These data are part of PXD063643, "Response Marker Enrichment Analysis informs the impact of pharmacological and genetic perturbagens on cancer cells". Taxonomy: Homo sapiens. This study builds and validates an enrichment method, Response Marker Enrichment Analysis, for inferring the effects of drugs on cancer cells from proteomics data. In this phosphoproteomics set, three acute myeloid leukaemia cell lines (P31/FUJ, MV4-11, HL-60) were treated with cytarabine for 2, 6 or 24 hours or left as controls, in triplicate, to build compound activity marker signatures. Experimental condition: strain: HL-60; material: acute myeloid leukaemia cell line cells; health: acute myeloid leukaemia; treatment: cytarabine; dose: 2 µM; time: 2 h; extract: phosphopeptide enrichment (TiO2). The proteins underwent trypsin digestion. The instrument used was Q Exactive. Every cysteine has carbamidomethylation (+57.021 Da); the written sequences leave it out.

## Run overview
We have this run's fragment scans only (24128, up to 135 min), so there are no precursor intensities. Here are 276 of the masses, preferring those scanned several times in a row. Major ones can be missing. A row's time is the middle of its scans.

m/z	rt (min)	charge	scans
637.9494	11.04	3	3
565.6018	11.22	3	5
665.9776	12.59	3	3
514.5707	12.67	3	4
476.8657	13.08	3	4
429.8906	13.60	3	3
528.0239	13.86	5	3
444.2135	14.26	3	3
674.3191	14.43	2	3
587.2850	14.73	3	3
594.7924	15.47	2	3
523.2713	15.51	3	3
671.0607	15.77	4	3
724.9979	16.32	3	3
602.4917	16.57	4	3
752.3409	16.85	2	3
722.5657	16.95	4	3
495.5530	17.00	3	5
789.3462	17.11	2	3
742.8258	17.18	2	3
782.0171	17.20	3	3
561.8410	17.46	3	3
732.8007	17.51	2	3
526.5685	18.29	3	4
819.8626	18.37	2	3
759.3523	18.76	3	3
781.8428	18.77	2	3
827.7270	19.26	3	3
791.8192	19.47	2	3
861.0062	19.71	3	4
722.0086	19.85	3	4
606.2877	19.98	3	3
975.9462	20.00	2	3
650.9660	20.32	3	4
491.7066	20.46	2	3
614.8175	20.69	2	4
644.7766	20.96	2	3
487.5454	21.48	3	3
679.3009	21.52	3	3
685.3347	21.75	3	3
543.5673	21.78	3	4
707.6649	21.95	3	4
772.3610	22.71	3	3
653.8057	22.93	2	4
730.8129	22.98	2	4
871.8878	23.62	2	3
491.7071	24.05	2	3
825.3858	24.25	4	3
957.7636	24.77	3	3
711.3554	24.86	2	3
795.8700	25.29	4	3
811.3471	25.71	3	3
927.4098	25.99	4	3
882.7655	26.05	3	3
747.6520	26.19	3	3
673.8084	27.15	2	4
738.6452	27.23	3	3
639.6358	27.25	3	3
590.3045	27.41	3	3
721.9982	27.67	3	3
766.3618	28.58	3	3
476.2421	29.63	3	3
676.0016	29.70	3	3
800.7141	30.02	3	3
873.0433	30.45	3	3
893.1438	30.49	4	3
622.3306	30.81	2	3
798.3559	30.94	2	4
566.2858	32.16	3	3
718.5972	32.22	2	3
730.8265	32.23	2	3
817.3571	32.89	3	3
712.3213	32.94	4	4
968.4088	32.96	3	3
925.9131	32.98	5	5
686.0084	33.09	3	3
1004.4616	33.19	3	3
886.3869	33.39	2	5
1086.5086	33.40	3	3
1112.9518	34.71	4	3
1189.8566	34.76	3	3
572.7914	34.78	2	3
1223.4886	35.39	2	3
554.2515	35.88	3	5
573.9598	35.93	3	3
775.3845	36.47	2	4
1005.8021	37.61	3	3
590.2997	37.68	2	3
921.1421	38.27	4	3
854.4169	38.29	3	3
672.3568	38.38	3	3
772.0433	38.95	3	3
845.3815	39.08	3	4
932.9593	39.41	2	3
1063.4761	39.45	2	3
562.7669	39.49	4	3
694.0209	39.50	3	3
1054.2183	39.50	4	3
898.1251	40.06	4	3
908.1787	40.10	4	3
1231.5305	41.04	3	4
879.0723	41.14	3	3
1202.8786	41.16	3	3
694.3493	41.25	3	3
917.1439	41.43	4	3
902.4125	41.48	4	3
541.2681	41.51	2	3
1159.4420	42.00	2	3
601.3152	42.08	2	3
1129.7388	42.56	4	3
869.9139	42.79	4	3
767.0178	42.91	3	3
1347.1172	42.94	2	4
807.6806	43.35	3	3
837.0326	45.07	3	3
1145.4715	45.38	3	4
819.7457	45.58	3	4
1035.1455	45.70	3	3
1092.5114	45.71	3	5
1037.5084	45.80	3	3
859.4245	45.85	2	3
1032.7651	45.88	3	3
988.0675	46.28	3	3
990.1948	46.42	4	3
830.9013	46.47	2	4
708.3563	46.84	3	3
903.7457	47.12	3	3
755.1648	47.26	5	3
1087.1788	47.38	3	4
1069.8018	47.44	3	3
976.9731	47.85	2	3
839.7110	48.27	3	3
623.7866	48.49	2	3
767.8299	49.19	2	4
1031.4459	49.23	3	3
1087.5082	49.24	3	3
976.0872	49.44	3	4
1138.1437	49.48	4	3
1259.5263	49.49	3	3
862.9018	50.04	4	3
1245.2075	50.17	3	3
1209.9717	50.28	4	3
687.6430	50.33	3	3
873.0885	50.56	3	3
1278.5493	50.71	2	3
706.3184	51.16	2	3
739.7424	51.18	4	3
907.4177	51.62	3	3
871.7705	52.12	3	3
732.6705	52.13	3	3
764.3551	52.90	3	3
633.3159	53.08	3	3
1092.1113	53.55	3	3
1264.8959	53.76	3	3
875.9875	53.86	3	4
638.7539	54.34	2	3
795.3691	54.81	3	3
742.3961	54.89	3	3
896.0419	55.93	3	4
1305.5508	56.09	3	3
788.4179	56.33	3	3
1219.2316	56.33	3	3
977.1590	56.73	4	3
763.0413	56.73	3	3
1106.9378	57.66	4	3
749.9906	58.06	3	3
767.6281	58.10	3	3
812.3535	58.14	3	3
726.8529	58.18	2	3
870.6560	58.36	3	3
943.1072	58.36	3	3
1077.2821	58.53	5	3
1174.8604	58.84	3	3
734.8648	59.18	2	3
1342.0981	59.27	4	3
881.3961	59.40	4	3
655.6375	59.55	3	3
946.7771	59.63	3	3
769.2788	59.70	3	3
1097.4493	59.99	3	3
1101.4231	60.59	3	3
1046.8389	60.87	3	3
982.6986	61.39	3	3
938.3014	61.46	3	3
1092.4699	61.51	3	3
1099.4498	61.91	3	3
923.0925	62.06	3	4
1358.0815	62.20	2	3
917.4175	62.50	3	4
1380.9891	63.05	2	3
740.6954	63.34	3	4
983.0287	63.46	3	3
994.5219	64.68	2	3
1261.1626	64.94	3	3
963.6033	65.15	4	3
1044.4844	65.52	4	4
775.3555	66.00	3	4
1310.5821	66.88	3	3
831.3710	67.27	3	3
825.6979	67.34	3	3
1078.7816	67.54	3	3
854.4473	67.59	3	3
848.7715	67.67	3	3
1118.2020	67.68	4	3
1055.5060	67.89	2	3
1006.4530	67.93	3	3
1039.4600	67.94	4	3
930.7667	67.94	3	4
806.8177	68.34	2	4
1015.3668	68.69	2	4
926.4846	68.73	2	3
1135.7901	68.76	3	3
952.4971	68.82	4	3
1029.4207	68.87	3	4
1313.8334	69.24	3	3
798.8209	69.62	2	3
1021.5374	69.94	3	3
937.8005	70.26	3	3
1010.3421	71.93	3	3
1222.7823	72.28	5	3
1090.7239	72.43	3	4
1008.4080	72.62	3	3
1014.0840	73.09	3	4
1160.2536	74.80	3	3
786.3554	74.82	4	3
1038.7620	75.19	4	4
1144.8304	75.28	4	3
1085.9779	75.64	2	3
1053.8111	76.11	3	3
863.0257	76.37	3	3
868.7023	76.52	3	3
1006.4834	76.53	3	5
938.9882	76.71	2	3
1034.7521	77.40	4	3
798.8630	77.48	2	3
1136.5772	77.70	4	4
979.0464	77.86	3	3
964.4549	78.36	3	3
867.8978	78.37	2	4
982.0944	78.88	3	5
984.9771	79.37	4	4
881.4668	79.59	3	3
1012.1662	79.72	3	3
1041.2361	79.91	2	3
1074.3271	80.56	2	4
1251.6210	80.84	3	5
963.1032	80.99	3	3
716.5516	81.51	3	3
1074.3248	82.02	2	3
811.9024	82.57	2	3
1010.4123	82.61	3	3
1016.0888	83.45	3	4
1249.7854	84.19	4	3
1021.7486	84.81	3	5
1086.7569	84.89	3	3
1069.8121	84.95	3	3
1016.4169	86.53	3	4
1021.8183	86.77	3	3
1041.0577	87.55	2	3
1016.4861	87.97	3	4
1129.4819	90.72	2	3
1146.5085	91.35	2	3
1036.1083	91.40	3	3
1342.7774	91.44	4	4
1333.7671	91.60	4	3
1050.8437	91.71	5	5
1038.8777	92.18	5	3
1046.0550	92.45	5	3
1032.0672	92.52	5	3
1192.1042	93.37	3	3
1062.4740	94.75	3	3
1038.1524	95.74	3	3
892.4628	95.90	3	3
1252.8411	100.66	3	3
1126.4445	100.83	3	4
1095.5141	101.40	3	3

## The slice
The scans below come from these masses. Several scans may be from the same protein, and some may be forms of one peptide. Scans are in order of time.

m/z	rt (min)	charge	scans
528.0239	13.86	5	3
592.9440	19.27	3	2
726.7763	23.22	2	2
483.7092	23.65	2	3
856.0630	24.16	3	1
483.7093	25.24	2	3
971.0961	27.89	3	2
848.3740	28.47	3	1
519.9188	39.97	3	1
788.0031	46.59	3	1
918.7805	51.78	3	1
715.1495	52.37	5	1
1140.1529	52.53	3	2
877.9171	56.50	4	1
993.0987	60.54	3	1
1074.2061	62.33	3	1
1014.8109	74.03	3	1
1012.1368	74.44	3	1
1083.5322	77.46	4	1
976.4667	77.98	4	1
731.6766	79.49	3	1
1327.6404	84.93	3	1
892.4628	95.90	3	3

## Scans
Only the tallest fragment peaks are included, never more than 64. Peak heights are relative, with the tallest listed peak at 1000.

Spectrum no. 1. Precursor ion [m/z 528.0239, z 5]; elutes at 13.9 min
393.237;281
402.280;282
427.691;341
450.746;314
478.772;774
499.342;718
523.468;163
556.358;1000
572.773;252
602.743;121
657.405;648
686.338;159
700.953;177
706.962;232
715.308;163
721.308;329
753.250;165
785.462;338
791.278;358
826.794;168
Peak assignments:
| m/z | ion |
|---|---|
| 402.280 | y(3) |
| 499.342 | y(4) |
| 556.358 | y(5) |
| 657.405 | y(6) |
| 785.462 | y(8) |
| 393.237 | y(8)++ |
| 450.746 | y(9)++ |
| 572.773 | y(11)++ |
Call: T[Phospho]KFASDDEHDEHDEN[Deamidated]GATGPVKR [fairly high]
Protein: Lupus La protein (SSB, P05455)

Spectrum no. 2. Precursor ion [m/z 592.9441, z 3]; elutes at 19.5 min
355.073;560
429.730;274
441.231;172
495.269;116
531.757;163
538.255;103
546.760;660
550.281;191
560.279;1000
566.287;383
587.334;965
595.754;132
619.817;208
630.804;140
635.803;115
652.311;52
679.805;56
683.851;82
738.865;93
Peak assignments:
| m/z | ion |
|---|---|
| 587.334 | y(5) |
| 429.730 | y(7)++ |
| 619.817 | y(11)++ |
| 683.851 | y(12)++ |
| 595.754 | b(10)++ |
| 679.805 | b(12)++ |
| 441.231 | b(4)-H3PO4 |
| 546.760 | b(10)-H3PO4++ |
| 630.804 | b(12)-H3PO4++ |
| 560.279 | prec-H3PO4+++ |
| 652.311 | int. PPADRD |
Call: RSS[Phospho]QPPADRDPAPFR [low] or RS[Phospho]SQPPADRDPAPFR [very low]
Localization is not certain.
Protein: Cleavage and polyadenylation specificity factor subunit 1 (CPSF1, Q10570)

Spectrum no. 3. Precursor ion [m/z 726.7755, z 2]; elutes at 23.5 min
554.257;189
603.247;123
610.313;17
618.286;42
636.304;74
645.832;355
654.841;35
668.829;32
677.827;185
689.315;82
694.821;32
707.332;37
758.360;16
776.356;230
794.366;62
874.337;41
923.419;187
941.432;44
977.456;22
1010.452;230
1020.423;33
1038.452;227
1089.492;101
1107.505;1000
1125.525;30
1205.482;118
Peak assignments:
| m/z | ion |
|---|---|
| 636.304 | y(6) |
| 707.332 | y(7) |
| 874.337 | y(8) |
| 1205.482 | y(11) |
| 603.247 | y(11)++ |
| 618.286 | y(6)-H2O |
| 689.315 | y(7)-H2O |
| 776.356 | y(8)-H3PO4 |
| 923.419 | y(9)-H3PO4 |
| 1010.452 | y(10)-H3PO4 |
| 1107.505 | y(11)-H3PO4 |
| 554.257 | y(11)-H3PO4++ |
Call: SCPSFS[Phospho]ASSEGTR [low] or SCPS[Phospho]FSASSEGTR [very low] or SCPSFSAS[Phospho]SEGTR [very low] or SCPSFSASS[Phospho]EGTR [very low]
Localization is not certain.
Protein: Deoxycytidine kinase (DCK, P27707)

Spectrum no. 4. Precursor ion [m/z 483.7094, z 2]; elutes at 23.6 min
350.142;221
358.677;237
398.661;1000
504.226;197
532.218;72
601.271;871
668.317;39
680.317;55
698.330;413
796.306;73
Peak assignments:
| m/z | ion |
|---|---|
| 796.306 | y(6) |
| 398.661 | y(6)++ |
| 532.218 | b(5) |
| 504.226 | y(4)-H3PO4 |
| 601.271 | y(5)-H3PO4 |
| 698.330 | y(6)-H3PO4 |
Call: GLPPS[Phospho]MER [fairly high]
Protein: RNA-binding motif protein, X chromosome (RBMX, P38159)

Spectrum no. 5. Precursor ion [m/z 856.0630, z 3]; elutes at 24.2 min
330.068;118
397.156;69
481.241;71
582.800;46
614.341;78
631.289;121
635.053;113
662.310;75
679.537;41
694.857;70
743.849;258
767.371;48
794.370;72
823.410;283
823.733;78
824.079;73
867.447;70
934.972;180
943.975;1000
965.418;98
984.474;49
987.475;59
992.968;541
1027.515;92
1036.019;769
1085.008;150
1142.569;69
Peak assignments:
| m/z | ion |
|---|---|
| 614.341 | y(5) |
| 965.418 | y(8) |
| 631.289 | y(11)++ |
| 743.849 | y(14)++ |
| 794.370 | y(15)++ |
| 992.968 | y(20)++ |
| 1085.008 | y(22)++ |
| 867.447 | y(8)-H3PO4 |
| 694.857 | y(14)-H3PO4++ |
| 943.975 | y(20)-H3PO4++ |
| 1036.019 | y(22)-H3PO4++ |
| 823.410 | prec-H3PO4+++ |
| 481.241 | int. PAQPS |
Call: GGAPDPSPGATATPGAPAQPSS[Phospho]PDARR [medium] or GGAPDPSPGATATPGAPAQPS[Phospho]SPDARR [very low]
Localization is not certain.
Protein: Zinc finger and BTB domain-containing protein 7A (ZBTB7A, O95365)

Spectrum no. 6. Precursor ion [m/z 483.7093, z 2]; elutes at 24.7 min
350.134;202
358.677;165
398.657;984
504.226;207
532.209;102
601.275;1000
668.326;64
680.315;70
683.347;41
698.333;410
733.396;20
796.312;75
Same precursor as scan 4. Recurring here: that scan's b(5), y(6) and y(6)++.
Peak assignments:
| m/z | ion |
|---|---|
| 350.134 | y(5)++ |
| 796.312 | y(6) |
| 398.657 | y(6)++ |
| 532.209 | b(5) |
| 504.226 | y(4)-H3PO4 |
| 601.275 | y(5)-H3PO4 |
| 698.333 | y(6)-H3PO4 |
Call: GLPPS[Phospho]MER [fairly high]
Protein: RNA-binding motif protein, X chromosome (RBMX, P38159)

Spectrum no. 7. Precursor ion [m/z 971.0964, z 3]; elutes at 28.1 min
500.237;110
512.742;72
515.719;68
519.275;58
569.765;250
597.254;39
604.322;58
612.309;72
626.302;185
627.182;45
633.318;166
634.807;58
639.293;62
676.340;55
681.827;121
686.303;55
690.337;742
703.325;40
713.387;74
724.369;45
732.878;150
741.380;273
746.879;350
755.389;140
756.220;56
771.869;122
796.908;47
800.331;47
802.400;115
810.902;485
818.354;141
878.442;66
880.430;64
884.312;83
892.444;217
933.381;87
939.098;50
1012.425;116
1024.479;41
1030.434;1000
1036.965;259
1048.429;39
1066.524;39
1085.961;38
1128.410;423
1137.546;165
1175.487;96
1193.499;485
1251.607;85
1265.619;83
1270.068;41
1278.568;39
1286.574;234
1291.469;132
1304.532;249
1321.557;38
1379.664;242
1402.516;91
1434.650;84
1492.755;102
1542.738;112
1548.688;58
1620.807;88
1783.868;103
Peak assignments:
| m/z | ion |
|---|---|
| 519.275 | y(4) |
| 1128.410 | y(9) |
| 1291.469 | y(10) |
| 1085.961 | y(18)++ |
| 604.322 | b(6) |
| 741.380 | b(7) |
| 1066.524 | b(10) |
| 1137.546 | b(11) |
| 1265.619 | b(12) |
| 633.318 | b(12)++ |
| 1379.664 | b(13) |
| 690.337 | b(13)++ |
| 1492.755 | b(14) |
| 746.879 | b(14)++ |
| 1620.807 | b(15) |
| 810.902 | b(15)++ |
| 1783.868 | b(16) |
| 892.444 | b(16)++ |
| 703.325 | y(6)-H3PO4 |
| 818.354 | y(7)-H3PO4 |
| 933.381 | y(8)-H3PO4 |
| 1030.434 | y(9)-H3PO4 |
| 515.719 | y(9)-H3PO4++ |
| 1193.499 | y(10)-H3PO4 |
| 597.254 | y(10)-H3PO4++ |
| 1321.557 | y(11)-H3PO4 |
| 1402.516 | y(11)-NH3 |
| 1434.650 | y(12)-H3PO4 |
| 1548.688 | y(13)-H3PO4 |
| 1036.965 | y(18)-H3PO4++ |
| 1286.574 | y(22)-H3PO4++ |
| 681.827 | b(13)-NH3++ |
| 802.400 | b(15)-NH3++ |
| 1270.068 | b(23)-H3PO4++ |
| 713.387 | a(7) |
| 500.237 | int. PQHH |
| 639.293 | int. PPMAQN |
Call: AGIPQHHPPMAQNLQYPDDS[Phospho]DDEKK [high]
Protein: Nectin-1 (NECTIN1, Q15223)

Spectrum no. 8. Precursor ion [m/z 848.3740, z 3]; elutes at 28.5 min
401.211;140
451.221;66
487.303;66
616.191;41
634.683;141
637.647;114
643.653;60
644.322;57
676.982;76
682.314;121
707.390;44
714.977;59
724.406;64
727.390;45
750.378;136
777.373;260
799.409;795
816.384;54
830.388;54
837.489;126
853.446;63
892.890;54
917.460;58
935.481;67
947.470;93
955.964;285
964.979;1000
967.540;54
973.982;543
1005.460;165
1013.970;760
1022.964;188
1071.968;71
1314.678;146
Peak assignments:
| m/z | ion |
|---|---|
| 724.406 | y(6) |
| 853.446 | y(7) |
| 1071.968 | y(19)++ |
| 401.211 | b(4) |
| 707.390 | y(6)-NH3 |
| 830.388 | y(14)-H3PO4++ |
| 1022.964 | y(19)-H3PO4++ |
Call: LTADPGGSSETS[Phospho]S[Phospho]QVLENHTKPK [very low] or LTADPGGSSET[Phospho]SS[Phospho]QVLENHTKPK [very low] or LTADPGGSSET[Phospho]S[Phospho]SQVLENHTKPK [very low]
Localization is not certain.
Protein: DNA repair protein complementing XP-C cells (XPC, Q01831), if the peptide is right

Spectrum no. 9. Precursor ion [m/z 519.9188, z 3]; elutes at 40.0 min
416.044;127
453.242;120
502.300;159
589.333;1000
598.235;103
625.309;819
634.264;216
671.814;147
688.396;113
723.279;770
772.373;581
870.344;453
Peak assignments:
| m/z | ion |
|---|---|
| 502.300 | y(5) |
| 589.333 | y(6) |
| 688.396 | y(7) |
| 723.279 | b(6) |
| 870.344 | b(7) |
| 625.309 | b(6)-H3PO4 |
| 772.373 | b(7)-H3PO4 |
Call: RQS[Phospho]VGDFVSGALNK [fairly high]
Protein: Rho GTPase-activating protein 11A (ARHGAP11A, Q6P4F7)

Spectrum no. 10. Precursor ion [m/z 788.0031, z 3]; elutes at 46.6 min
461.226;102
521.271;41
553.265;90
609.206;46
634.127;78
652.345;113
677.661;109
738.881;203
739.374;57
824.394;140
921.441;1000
Peak assignments:
| m/z | ion |
|---|---|
| 553.265 | y(4) |
| 652.345 | y(5) |
| 824.394 | y(7) |
| 921.441 | y(8) |
| 461.226 | y(8)++ |
Call: EQISS[Phospho]EPEDFAQPGDVYSQR [very low] or EQIS[Phospho]SEPEDFAQPGDVYSQR [very low]
Localization is not certain.
Protein: Zinc finger protein 407 (ZNF407, Q9C0G0), if the peptide is right

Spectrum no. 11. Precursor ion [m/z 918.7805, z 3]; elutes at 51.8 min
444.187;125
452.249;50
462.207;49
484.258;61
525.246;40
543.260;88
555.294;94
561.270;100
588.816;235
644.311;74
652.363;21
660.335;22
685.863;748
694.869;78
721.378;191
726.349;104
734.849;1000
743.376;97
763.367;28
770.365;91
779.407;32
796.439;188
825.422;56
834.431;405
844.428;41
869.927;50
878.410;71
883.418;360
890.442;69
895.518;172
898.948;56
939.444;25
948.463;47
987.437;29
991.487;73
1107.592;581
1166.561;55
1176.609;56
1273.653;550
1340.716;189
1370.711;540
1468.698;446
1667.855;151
Peak assignments:
| m/z | ion |
|---|---|
| 484.258 | y(4) |
| 555.294 | y(5) |
| 796.439 | y(7) |
| 895.518 | y(8) |
| 1107.592 | y(10) |
| 1468.698 | y(13) |
| 734.849 | y(13)++ |
| 770.365 | y(14)++ |
| 883.418 | y(16)++ |
| 462.207 | b(4) |
| 561.270 | b(5) |
| 779.407 | y(7)-NH3 |
| 1176.609 | y(11)-H3PO4 |
| 588.816 | y(11)-H3PO4++ |
| 1273.653 | y(12)-H3PO4 |
| 1370.711 | y(13)-H3PO4 |
| 685.863 | y(13)-H3PO4++ |
| 726.349 | y(13)-NH3++ |
| 721.378 | y(14)-H3PO4++ |
| 1667.855 | y(16)-H3PO4 |
| 834.431 | y(16)-H3PO4++ |
| 898.948 | y(17)-H3PO4++ |
| 444.187 | b(4)-H2O |
| 543.260 | b(5)-H2O |
| 644.311 | b(6)-H2O |
| 743.376 | b(7)-H2O |
Call: TVTCVTVVEPEAPPS[Phospho]PDVLQAATHR [high]
Protein: PHD and RING finger domain-containing protein 1 (PHRF1, Q9P1Y6)

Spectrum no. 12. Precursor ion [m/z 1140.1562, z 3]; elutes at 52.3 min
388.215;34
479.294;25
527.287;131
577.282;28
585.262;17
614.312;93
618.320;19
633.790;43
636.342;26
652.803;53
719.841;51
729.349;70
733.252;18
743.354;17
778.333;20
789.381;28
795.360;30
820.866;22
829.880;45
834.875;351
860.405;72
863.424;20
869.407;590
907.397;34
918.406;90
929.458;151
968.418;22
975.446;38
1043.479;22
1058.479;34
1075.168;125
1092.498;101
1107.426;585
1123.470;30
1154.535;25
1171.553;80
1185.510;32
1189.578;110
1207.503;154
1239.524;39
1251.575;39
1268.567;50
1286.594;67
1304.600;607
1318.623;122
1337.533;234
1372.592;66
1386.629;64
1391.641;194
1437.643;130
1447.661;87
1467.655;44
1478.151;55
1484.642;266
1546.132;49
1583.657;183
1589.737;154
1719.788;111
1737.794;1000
Peak assignments:
| m/z | ion |
|---|---|
| 1092.498 | y(8) |
| 1189.578 | y(9) |
| 1304.600 | y(10) |
| 652.803 | y(10)++ |
| 907.397 | y(14)++ |
| 1437.643 | y(24)++ |
| 1171.553 | b(11) |
| 1286.594 | b(12) |
| 918.406 | y(7)-H2O |
| 829.880 | y(13)-H3PO4++ |
| 1268.567 | b(12)-H2O |
| 1546.132 | b(27)-H2O++ |
Call: CPLSSSSLEIPDDFGGRS[Phospho]EDPRDFYNSYK [very low] or CPLSSS[Phospho]SLEIPDDFGGRSEDPRDFYNSYK [very low] or CPLSSSS[Phospho]LEIPDDFGGRSEDPRDFYNSYK [very low] or CPLS[Phospho]SSSLEIPDDFGGRSEDPRDFYNSYK [very low]
Localization is not certain.
Protein: Tetratricopeptide repeat protein 14 (TTC14, Q96N46), if the peptide is right

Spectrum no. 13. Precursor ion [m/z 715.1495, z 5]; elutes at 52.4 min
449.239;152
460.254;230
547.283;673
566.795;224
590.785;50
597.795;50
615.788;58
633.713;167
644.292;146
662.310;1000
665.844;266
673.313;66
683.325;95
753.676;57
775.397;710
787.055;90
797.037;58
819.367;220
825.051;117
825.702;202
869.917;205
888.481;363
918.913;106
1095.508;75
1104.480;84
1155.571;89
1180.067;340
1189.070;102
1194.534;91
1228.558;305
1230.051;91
Peak assignments:
| m/z | ion |
|---|---|
| 460.254 | y(4) |
| 547.283 | y(5) |
| 662.310 | y(6) |
| 775.397 | y(7) |
| 888.481 | y(8) |
| 918.913 | b(16)++ |
| 644.292 | y(6)-H2O |
| 869.917 | b(16)-H3PO4++ |
| 1228.558 | b(23)-H2O++ |
Call: LHHS[Phospho]LSFSGFPSGHHQPPGGLESPLLLDSPTSR [very low] or LHHSLS[Phospho]FSGFPSGHHQPPGGLESPLLLDSPTSR [very low] or LHHSLSFS[Phospho]GFPSGHHQPPGGLESPLLLDSPTSR [very low] or LHHSLSFSGFPS[Phospho]GHHQPPGGLESPLLLDSPTSR [very low]
Localization is not certain.
Protein: mRNA decay activator protein ZFP36L2 (ZFP36L2, P47974), if the peptide is right

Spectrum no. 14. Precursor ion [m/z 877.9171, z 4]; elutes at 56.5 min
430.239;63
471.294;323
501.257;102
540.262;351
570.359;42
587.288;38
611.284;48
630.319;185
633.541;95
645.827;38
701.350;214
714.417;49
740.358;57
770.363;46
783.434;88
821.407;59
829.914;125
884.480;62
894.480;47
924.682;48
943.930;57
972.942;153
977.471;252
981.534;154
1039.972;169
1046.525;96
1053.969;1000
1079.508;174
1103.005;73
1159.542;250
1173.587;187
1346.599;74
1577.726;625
Peak assignments:
| m/z | ion |
|---|---|
| 471.294 | y(4) |
| 570.359 | y(5) |
| 714.417 | y(7) |
| 1079.508 | y(10) |
| 540.262 | y(10)++ |
| 1577.726 | b(14) |
| 943.930 | b(17)++ |
| 1053.969 | b(19)++ |
| 783.434 | y(8)-H3PO4 |
| 884.480 | y(9)-H3PO4 |
| 981.534 | y(10)-H3PO4 |
Call: LENVLFGPHDCSHAPPDGYPIIPTS[Phospho]GSVPVQK [medium] or LENVLFGPHDCSHAPPDGYPIIPT[Phospho]SGSVPVQK [very low]
Localization is not certain.
Protein: Exosome complex component 10 (EXOSC10, Q01780)

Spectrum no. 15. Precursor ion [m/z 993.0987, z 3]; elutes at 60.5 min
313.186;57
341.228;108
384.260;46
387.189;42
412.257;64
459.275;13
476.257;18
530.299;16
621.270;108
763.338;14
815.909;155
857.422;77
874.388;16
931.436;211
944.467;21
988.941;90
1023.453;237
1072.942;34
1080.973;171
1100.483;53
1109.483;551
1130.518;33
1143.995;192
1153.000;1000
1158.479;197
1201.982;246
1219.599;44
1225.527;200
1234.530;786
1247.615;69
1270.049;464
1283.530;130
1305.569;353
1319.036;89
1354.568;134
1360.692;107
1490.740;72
Peak assignments:
| m/z | ion |
|---|---|
| 621.270 | y(5) |
| 1247.615 | y(10) |
| 1360.692 | y(11) |
| 931.436 | y(15)++ |
| 988.941 | y(16)++ |
| 1158.479 | y(19)++ |
| 1201.982 | y(20)++ |
| 1283.530 | y(21)++ |
| 1319.036 | y(22)++ |
| 1354.568 | y(23)++ |
| 412.257 | b(5) |
| 387.189 | y(3)-H2O |
| 1130.518 | y(9)-H2O |
| 1023.453 | y(17)-H3PO4++ |
| 1080.973 | y(18)-H3PO4++ |
| 1109.483 | y(19)-H3PO4++ |
| 1153.000 | y(20)-H3PO4++ |
| 1234.530 | y(21)-H3PO4++ |
| 1270.049 | y(22)-H3PO4++ |
| 1305.569 | y(23)-H3PO4++ |
| 384.260 | a(5) |
Call: GLVAAYSGDS[Phospho]DNEEELVERLESEEEK [fairly high]
Protein: RNA-binding protein 5 (RBM5, P52756)

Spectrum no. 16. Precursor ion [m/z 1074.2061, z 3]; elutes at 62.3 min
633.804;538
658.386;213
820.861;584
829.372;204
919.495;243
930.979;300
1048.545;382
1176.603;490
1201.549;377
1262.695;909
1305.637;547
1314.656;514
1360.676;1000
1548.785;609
Peak assignments:
| m/z | ion |
|---|---|
| 658.386 | y(6) |
| 919.495 | y(8) |
| 1048.545 | y(9) |
| 1176.603 | y(10) |
| 1305.637 | y(11) |
| 1360.676 | b(11) |
| 1262.695 | b(11)-H3PO4 |
Call: KAPLHNLT[Phospho]YELPTLNQEQENFLAVEAR as its M+2 isotope [very low] or KAPLHNLTY[Phospho]ELPTLNQEQENFLAVEAR as its M+2 isotope [very low]
Localization is not certain.
Protein: Mis18-binding protein 1 (MIS18BP1, Q6P0N0), if the peptide is right

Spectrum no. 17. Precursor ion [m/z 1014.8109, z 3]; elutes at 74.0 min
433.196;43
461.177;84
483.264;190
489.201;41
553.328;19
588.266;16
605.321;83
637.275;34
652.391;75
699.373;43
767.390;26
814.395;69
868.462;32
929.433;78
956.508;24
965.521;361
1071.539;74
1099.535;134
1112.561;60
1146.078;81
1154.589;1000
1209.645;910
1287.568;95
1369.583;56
Peak assignments:
| m/z | ion |
|---|---|
| 965.521 | y(8) |
| 483.264 | y(8)++ |
| 1209.645 | y(10) |
| 605.321 | y(10)++ |
Call: MEGYPWWPCLVYNHPFDGTFIREK [low]
Protein: DNA mismatch repair protein Msh6 (MSH6, P52701), if the peptide is right

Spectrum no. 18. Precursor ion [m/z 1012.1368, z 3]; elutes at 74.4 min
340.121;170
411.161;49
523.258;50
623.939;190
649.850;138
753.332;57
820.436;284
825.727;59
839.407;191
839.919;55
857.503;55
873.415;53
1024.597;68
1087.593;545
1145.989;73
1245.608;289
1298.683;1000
Peak assignments:
| m/z | ion |
|---|---|
| 820.436 | y(6) |
| 1087.593 | y(9) |
| 1298.683 | y(11) |
| 649.850 | y(11)++ |
Call: CVPAPGAGASGGTS[Phospho]PSATQPNPAVFIFEHK as its M+2 isotope [very low] or CVPAPGAGASGGTSPS[Phospho]ATQPNPAVFIFEHK as its M+2 isotope [very low] or CVPAPGAGAS[Phospho]GGTSPSATQPNPAVFIFEHK as its M+2 isotope [very low] or CVPAPGAGASGGT[Phospho]SPSATQPNPAVFIFEHK as its M+2 isotope [very low]
Localization is not certain.
Protein: TBC1 domain family member 4 (TBC1D4, O60343), if the peptide is right

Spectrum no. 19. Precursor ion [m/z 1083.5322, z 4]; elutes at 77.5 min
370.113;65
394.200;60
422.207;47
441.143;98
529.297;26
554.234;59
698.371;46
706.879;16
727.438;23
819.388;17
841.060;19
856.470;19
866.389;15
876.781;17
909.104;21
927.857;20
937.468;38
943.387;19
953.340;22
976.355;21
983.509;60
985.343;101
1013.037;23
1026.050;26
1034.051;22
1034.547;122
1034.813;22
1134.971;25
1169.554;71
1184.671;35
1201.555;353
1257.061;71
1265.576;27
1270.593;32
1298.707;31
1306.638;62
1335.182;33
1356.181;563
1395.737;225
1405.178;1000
Peak assignments:
| m/z | ion |
|---|---|
| 529.297 | y(5) |
| 727.438 | y(7) |
| 856.470 | y(8) |
| 1184.671 | y(11) |
| 1298.707 | y(12) |
| 1395.737 | y(13) |
| 698.371 | y(13)++ |
| 943.387 | b(9) |
| 1306.638 | b(35)+++ |
Call: S[Phospho]HSVGGPLQNIDFTQRPFHGIS[Phospho]TVSLPNSLQEVVDPLGK [very low] or S[Phospho]HSVGGPLQNIDFTQRPFHGISTVS[Phospho]LPNSLQEVVDPLGK [very low] or S[Phospho]HSVGGPLQNIDFTQRPFHGIST[Phospho]VSLPNSLQEVVDPLGK [very low] or S[Phospho]HSVGGPLQNIDFT[Phospho]QRPFHGISTVSLPNSLQEVVDPLGK [very low]
Localization is not certain.
Protein: DENN domain-containing protein 4C (DENND4C, Q5VZ89), if the peptide is right

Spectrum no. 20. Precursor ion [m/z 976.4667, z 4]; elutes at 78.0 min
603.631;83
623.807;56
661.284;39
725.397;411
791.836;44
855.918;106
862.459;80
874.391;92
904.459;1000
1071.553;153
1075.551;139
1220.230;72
Peak assignments:
| m/z | ion |
|---|---|
| 725.397 | y(7) |
| 862.459 | y(8) |
| 855.918 | y(16)++ |
| 904.459 | y(17)++ |
| 1075.551 | y(21)-H3PO4++ |
Call: LLPNGDYLNVSPSDAVTTGT[Phospho]PPDFFSAALHPGGEPLR [very low] or LLPNGDYLNVS[Phospho]PSDAVTTGTPPDFFSAALHPGGEPLR [very low] or LLPNGDYLNVSPSDAVTT[Phospho]GTPPDFFSAALHPGGEPLR [very low] or LLPNGDY[Phospho]LNVSPSDAVTTGTPPDFFSAALHPGGEPLR [very low]
Localization is not certain.
Protein: Insulin receptor substrate 2 (IRS2, Q9Y4H2), if the peptide is right

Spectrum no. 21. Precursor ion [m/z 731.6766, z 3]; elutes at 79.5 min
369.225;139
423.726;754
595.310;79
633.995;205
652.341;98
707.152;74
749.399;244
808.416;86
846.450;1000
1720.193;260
Peak assignments:
| m/z | ion |
|---|---|
| 369.225 | y(3) |
| 595.310 | y(5) |
| 652.341 | y(6) |
| 749.399 | y(7) |
| 846.450 | y(8) |
| 423.726 | y(8)++ |
Call: [Acetyl]-MDPLS[Phospho]PPLCTLPPGPEPPR [medium] or [Acetyl]-MDPLSPPLCT[Phospho]LPPGPEPPR [very low]
Localization is not certain.
Protein: Protein PAXX (PAXX, Q9BUH6)

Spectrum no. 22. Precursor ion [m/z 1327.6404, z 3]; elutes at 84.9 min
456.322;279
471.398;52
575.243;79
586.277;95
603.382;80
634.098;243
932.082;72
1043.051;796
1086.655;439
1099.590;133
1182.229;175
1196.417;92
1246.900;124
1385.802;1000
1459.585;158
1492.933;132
Peak assignments:
| m/z | ion |
|---|---|
| 456.322 | y(4) |
| 603.382 | y(5) |
| 1086.655 | y(10) |
| 1385.802 | y(13) |
| 1043.051 | y(19)++ |
| 1099.590 | y(20)++ |
Call: ILLPS[Phospho]FQDSEDDDDILPNMDKNPTTPSSVIFPLVK [very low] or ILLPSFQDS[Phospho]EDDDDILPNMDKNPTTPSSVIFPLVK [very low]
Localization is not certain.
Protein: Mis18-binding protein 1 (MIS18BP1, Q6P0N0), if the peptide is right

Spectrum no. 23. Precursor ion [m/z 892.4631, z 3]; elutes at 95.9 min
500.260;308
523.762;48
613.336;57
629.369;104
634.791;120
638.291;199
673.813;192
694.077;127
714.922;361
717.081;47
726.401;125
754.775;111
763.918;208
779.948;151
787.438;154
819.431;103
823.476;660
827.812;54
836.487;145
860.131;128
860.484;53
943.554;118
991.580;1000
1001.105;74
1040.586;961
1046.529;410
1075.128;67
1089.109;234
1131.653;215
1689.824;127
Peak assignments:
| m/z | ion |
|---|---|
| 500.260 | y(6) |
| 613.336 | y(7) |
| 823.476 | y(9) |
| 763.918 | y(15)++ |
| 1040.586 | y(20)++ |
| 1089.109 | y(21)++ |
| 726.401 | y(14)-H2O++ |
| 714.922 | y(15)-H3PO4++ |
| 819.431 | y(16)-H2O++ |
| 991.580 | y(20)-H3PO4++ |
Call: AFLS[Phospho]PPTLLEGPLRLS[Phospho]PLLPGGGGR [fairly high]
Protein: Melanoma inhibitory activity protein 2 (MIA2, Q96PC5)

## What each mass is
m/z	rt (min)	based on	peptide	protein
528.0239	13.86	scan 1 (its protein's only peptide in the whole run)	T[Phospho]KFASDDEHDEHDEN[Deamidated]GATGPVKR	SSB (rests on one peptide)
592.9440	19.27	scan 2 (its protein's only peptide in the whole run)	RSS[Phospho]QPPADRDPAPFR (site uncertain)	CPSF1 (rests on one peptide)
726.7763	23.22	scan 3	SCPSFS[Phospho]ASSEGTR (site uncertain)	DCK
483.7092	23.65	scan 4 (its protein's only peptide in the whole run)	GLPPS[Phospho]MER	RBMX (rests on one peptide)
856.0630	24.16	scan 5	GGAPDPSPGATATPGAPAQPSS[Phospho]PDARR (site uncertain)	ZBTB7A
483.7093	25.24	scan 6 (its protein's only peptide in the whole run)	GLPPS[Phospho]MER	RBMX (rests on one peptide)
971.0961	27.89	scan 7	AGIPQHHPPMAQNLQYPDDS[Phospho]DDEKK	NECTIN1
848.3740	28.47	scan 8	LTADPGGSSETS[Phospho]S[Phospho]QVLENHTKPK (only a guess)	XPC, if the peptide is right
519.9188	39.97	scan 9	RQS[Phospho]VGDFVSGALNK	ARHGAP11A
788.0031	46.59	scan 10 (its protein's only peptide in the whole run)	EQISS[Phospho]EPEDFAQPGDVYSQR (only a guess)	ZNF407, if the peptide is right (rests on one peptide)
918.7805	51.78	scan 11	TVTCVTVVEPEAPPS[Phospho]PDVLQAATHR	PHRF1
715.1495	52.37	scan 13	LHHS[Phospho]LSFSGFPSGHHQPPGGLESPLLLDSPTSR (only a guess)	ZFP36L2, if the peptide is right
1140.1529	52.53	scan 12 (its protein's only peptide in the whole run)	CPLSSSSLEIPDDFGGRS[Phospho]EDPRDFYNSYK (only a guess)	TTC14, if the peptide is right (rests on one peptide)
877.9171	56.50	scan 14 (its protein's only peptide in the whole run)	LENVLFGPHDCSHAPPDGYPIIPTS[Phospho]GSVPVQK (site uncertain)	EXOSC10 (rests on one peptide)
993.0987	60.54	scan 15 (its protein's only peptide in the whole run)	GLVAAYSGDS[Phospho]DNEEELVERLESEEEK	RBM5 (rests on one peptide)
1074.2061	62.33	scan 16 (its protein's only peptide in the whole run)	KAPLHNLT[Phospho]YELPTLNQEQENFLAVEAR as its M+2 isotope (only a guess)	MIS18BP1, if the peptide is right (rests on one peptide)
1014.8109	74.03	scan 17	MEGYPWWPCLVYNHPFDGTFIREK (uncertain)	MSH6, if the peptide is right
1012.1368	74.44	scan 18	CVPAPGAGASGGTS[Phospho]PSATQPNPAVFIFEHK as its M+2 isotope (only a guess)	TBC1D4, if the peptide is right
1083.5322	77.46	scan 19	S[Phospho]HSVGGPLQNIDFTQRPFHGIS[Phospho]TVSLPNSLQEVVDPLGK (only a guess)	DENND4C, if the peptide is right
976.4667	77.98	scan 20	LLPNGDYLNVSPSDAVTTGT[Phospho]PPDFFSAALHPGGEPLR (only a guess)	IRS2, if the peptide is right
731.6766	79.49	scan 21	[Acetyl]-MDPLS[Phospho]PPLCTLPPGPEPPR (site uncertain)	PAXX
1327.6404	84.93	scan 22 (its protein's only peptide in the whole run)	ILLPS[Phospho]FQDSEDDDDILPNMDKNPTTPSSVIFPLVK (only a guess)	MIS18BP1, if the peptide is right (rests on one peptide)
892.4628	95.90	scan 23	AFLS[Phospho]PPTLLEGPLRLS[Phospho]PLLPGGGGR	MIA2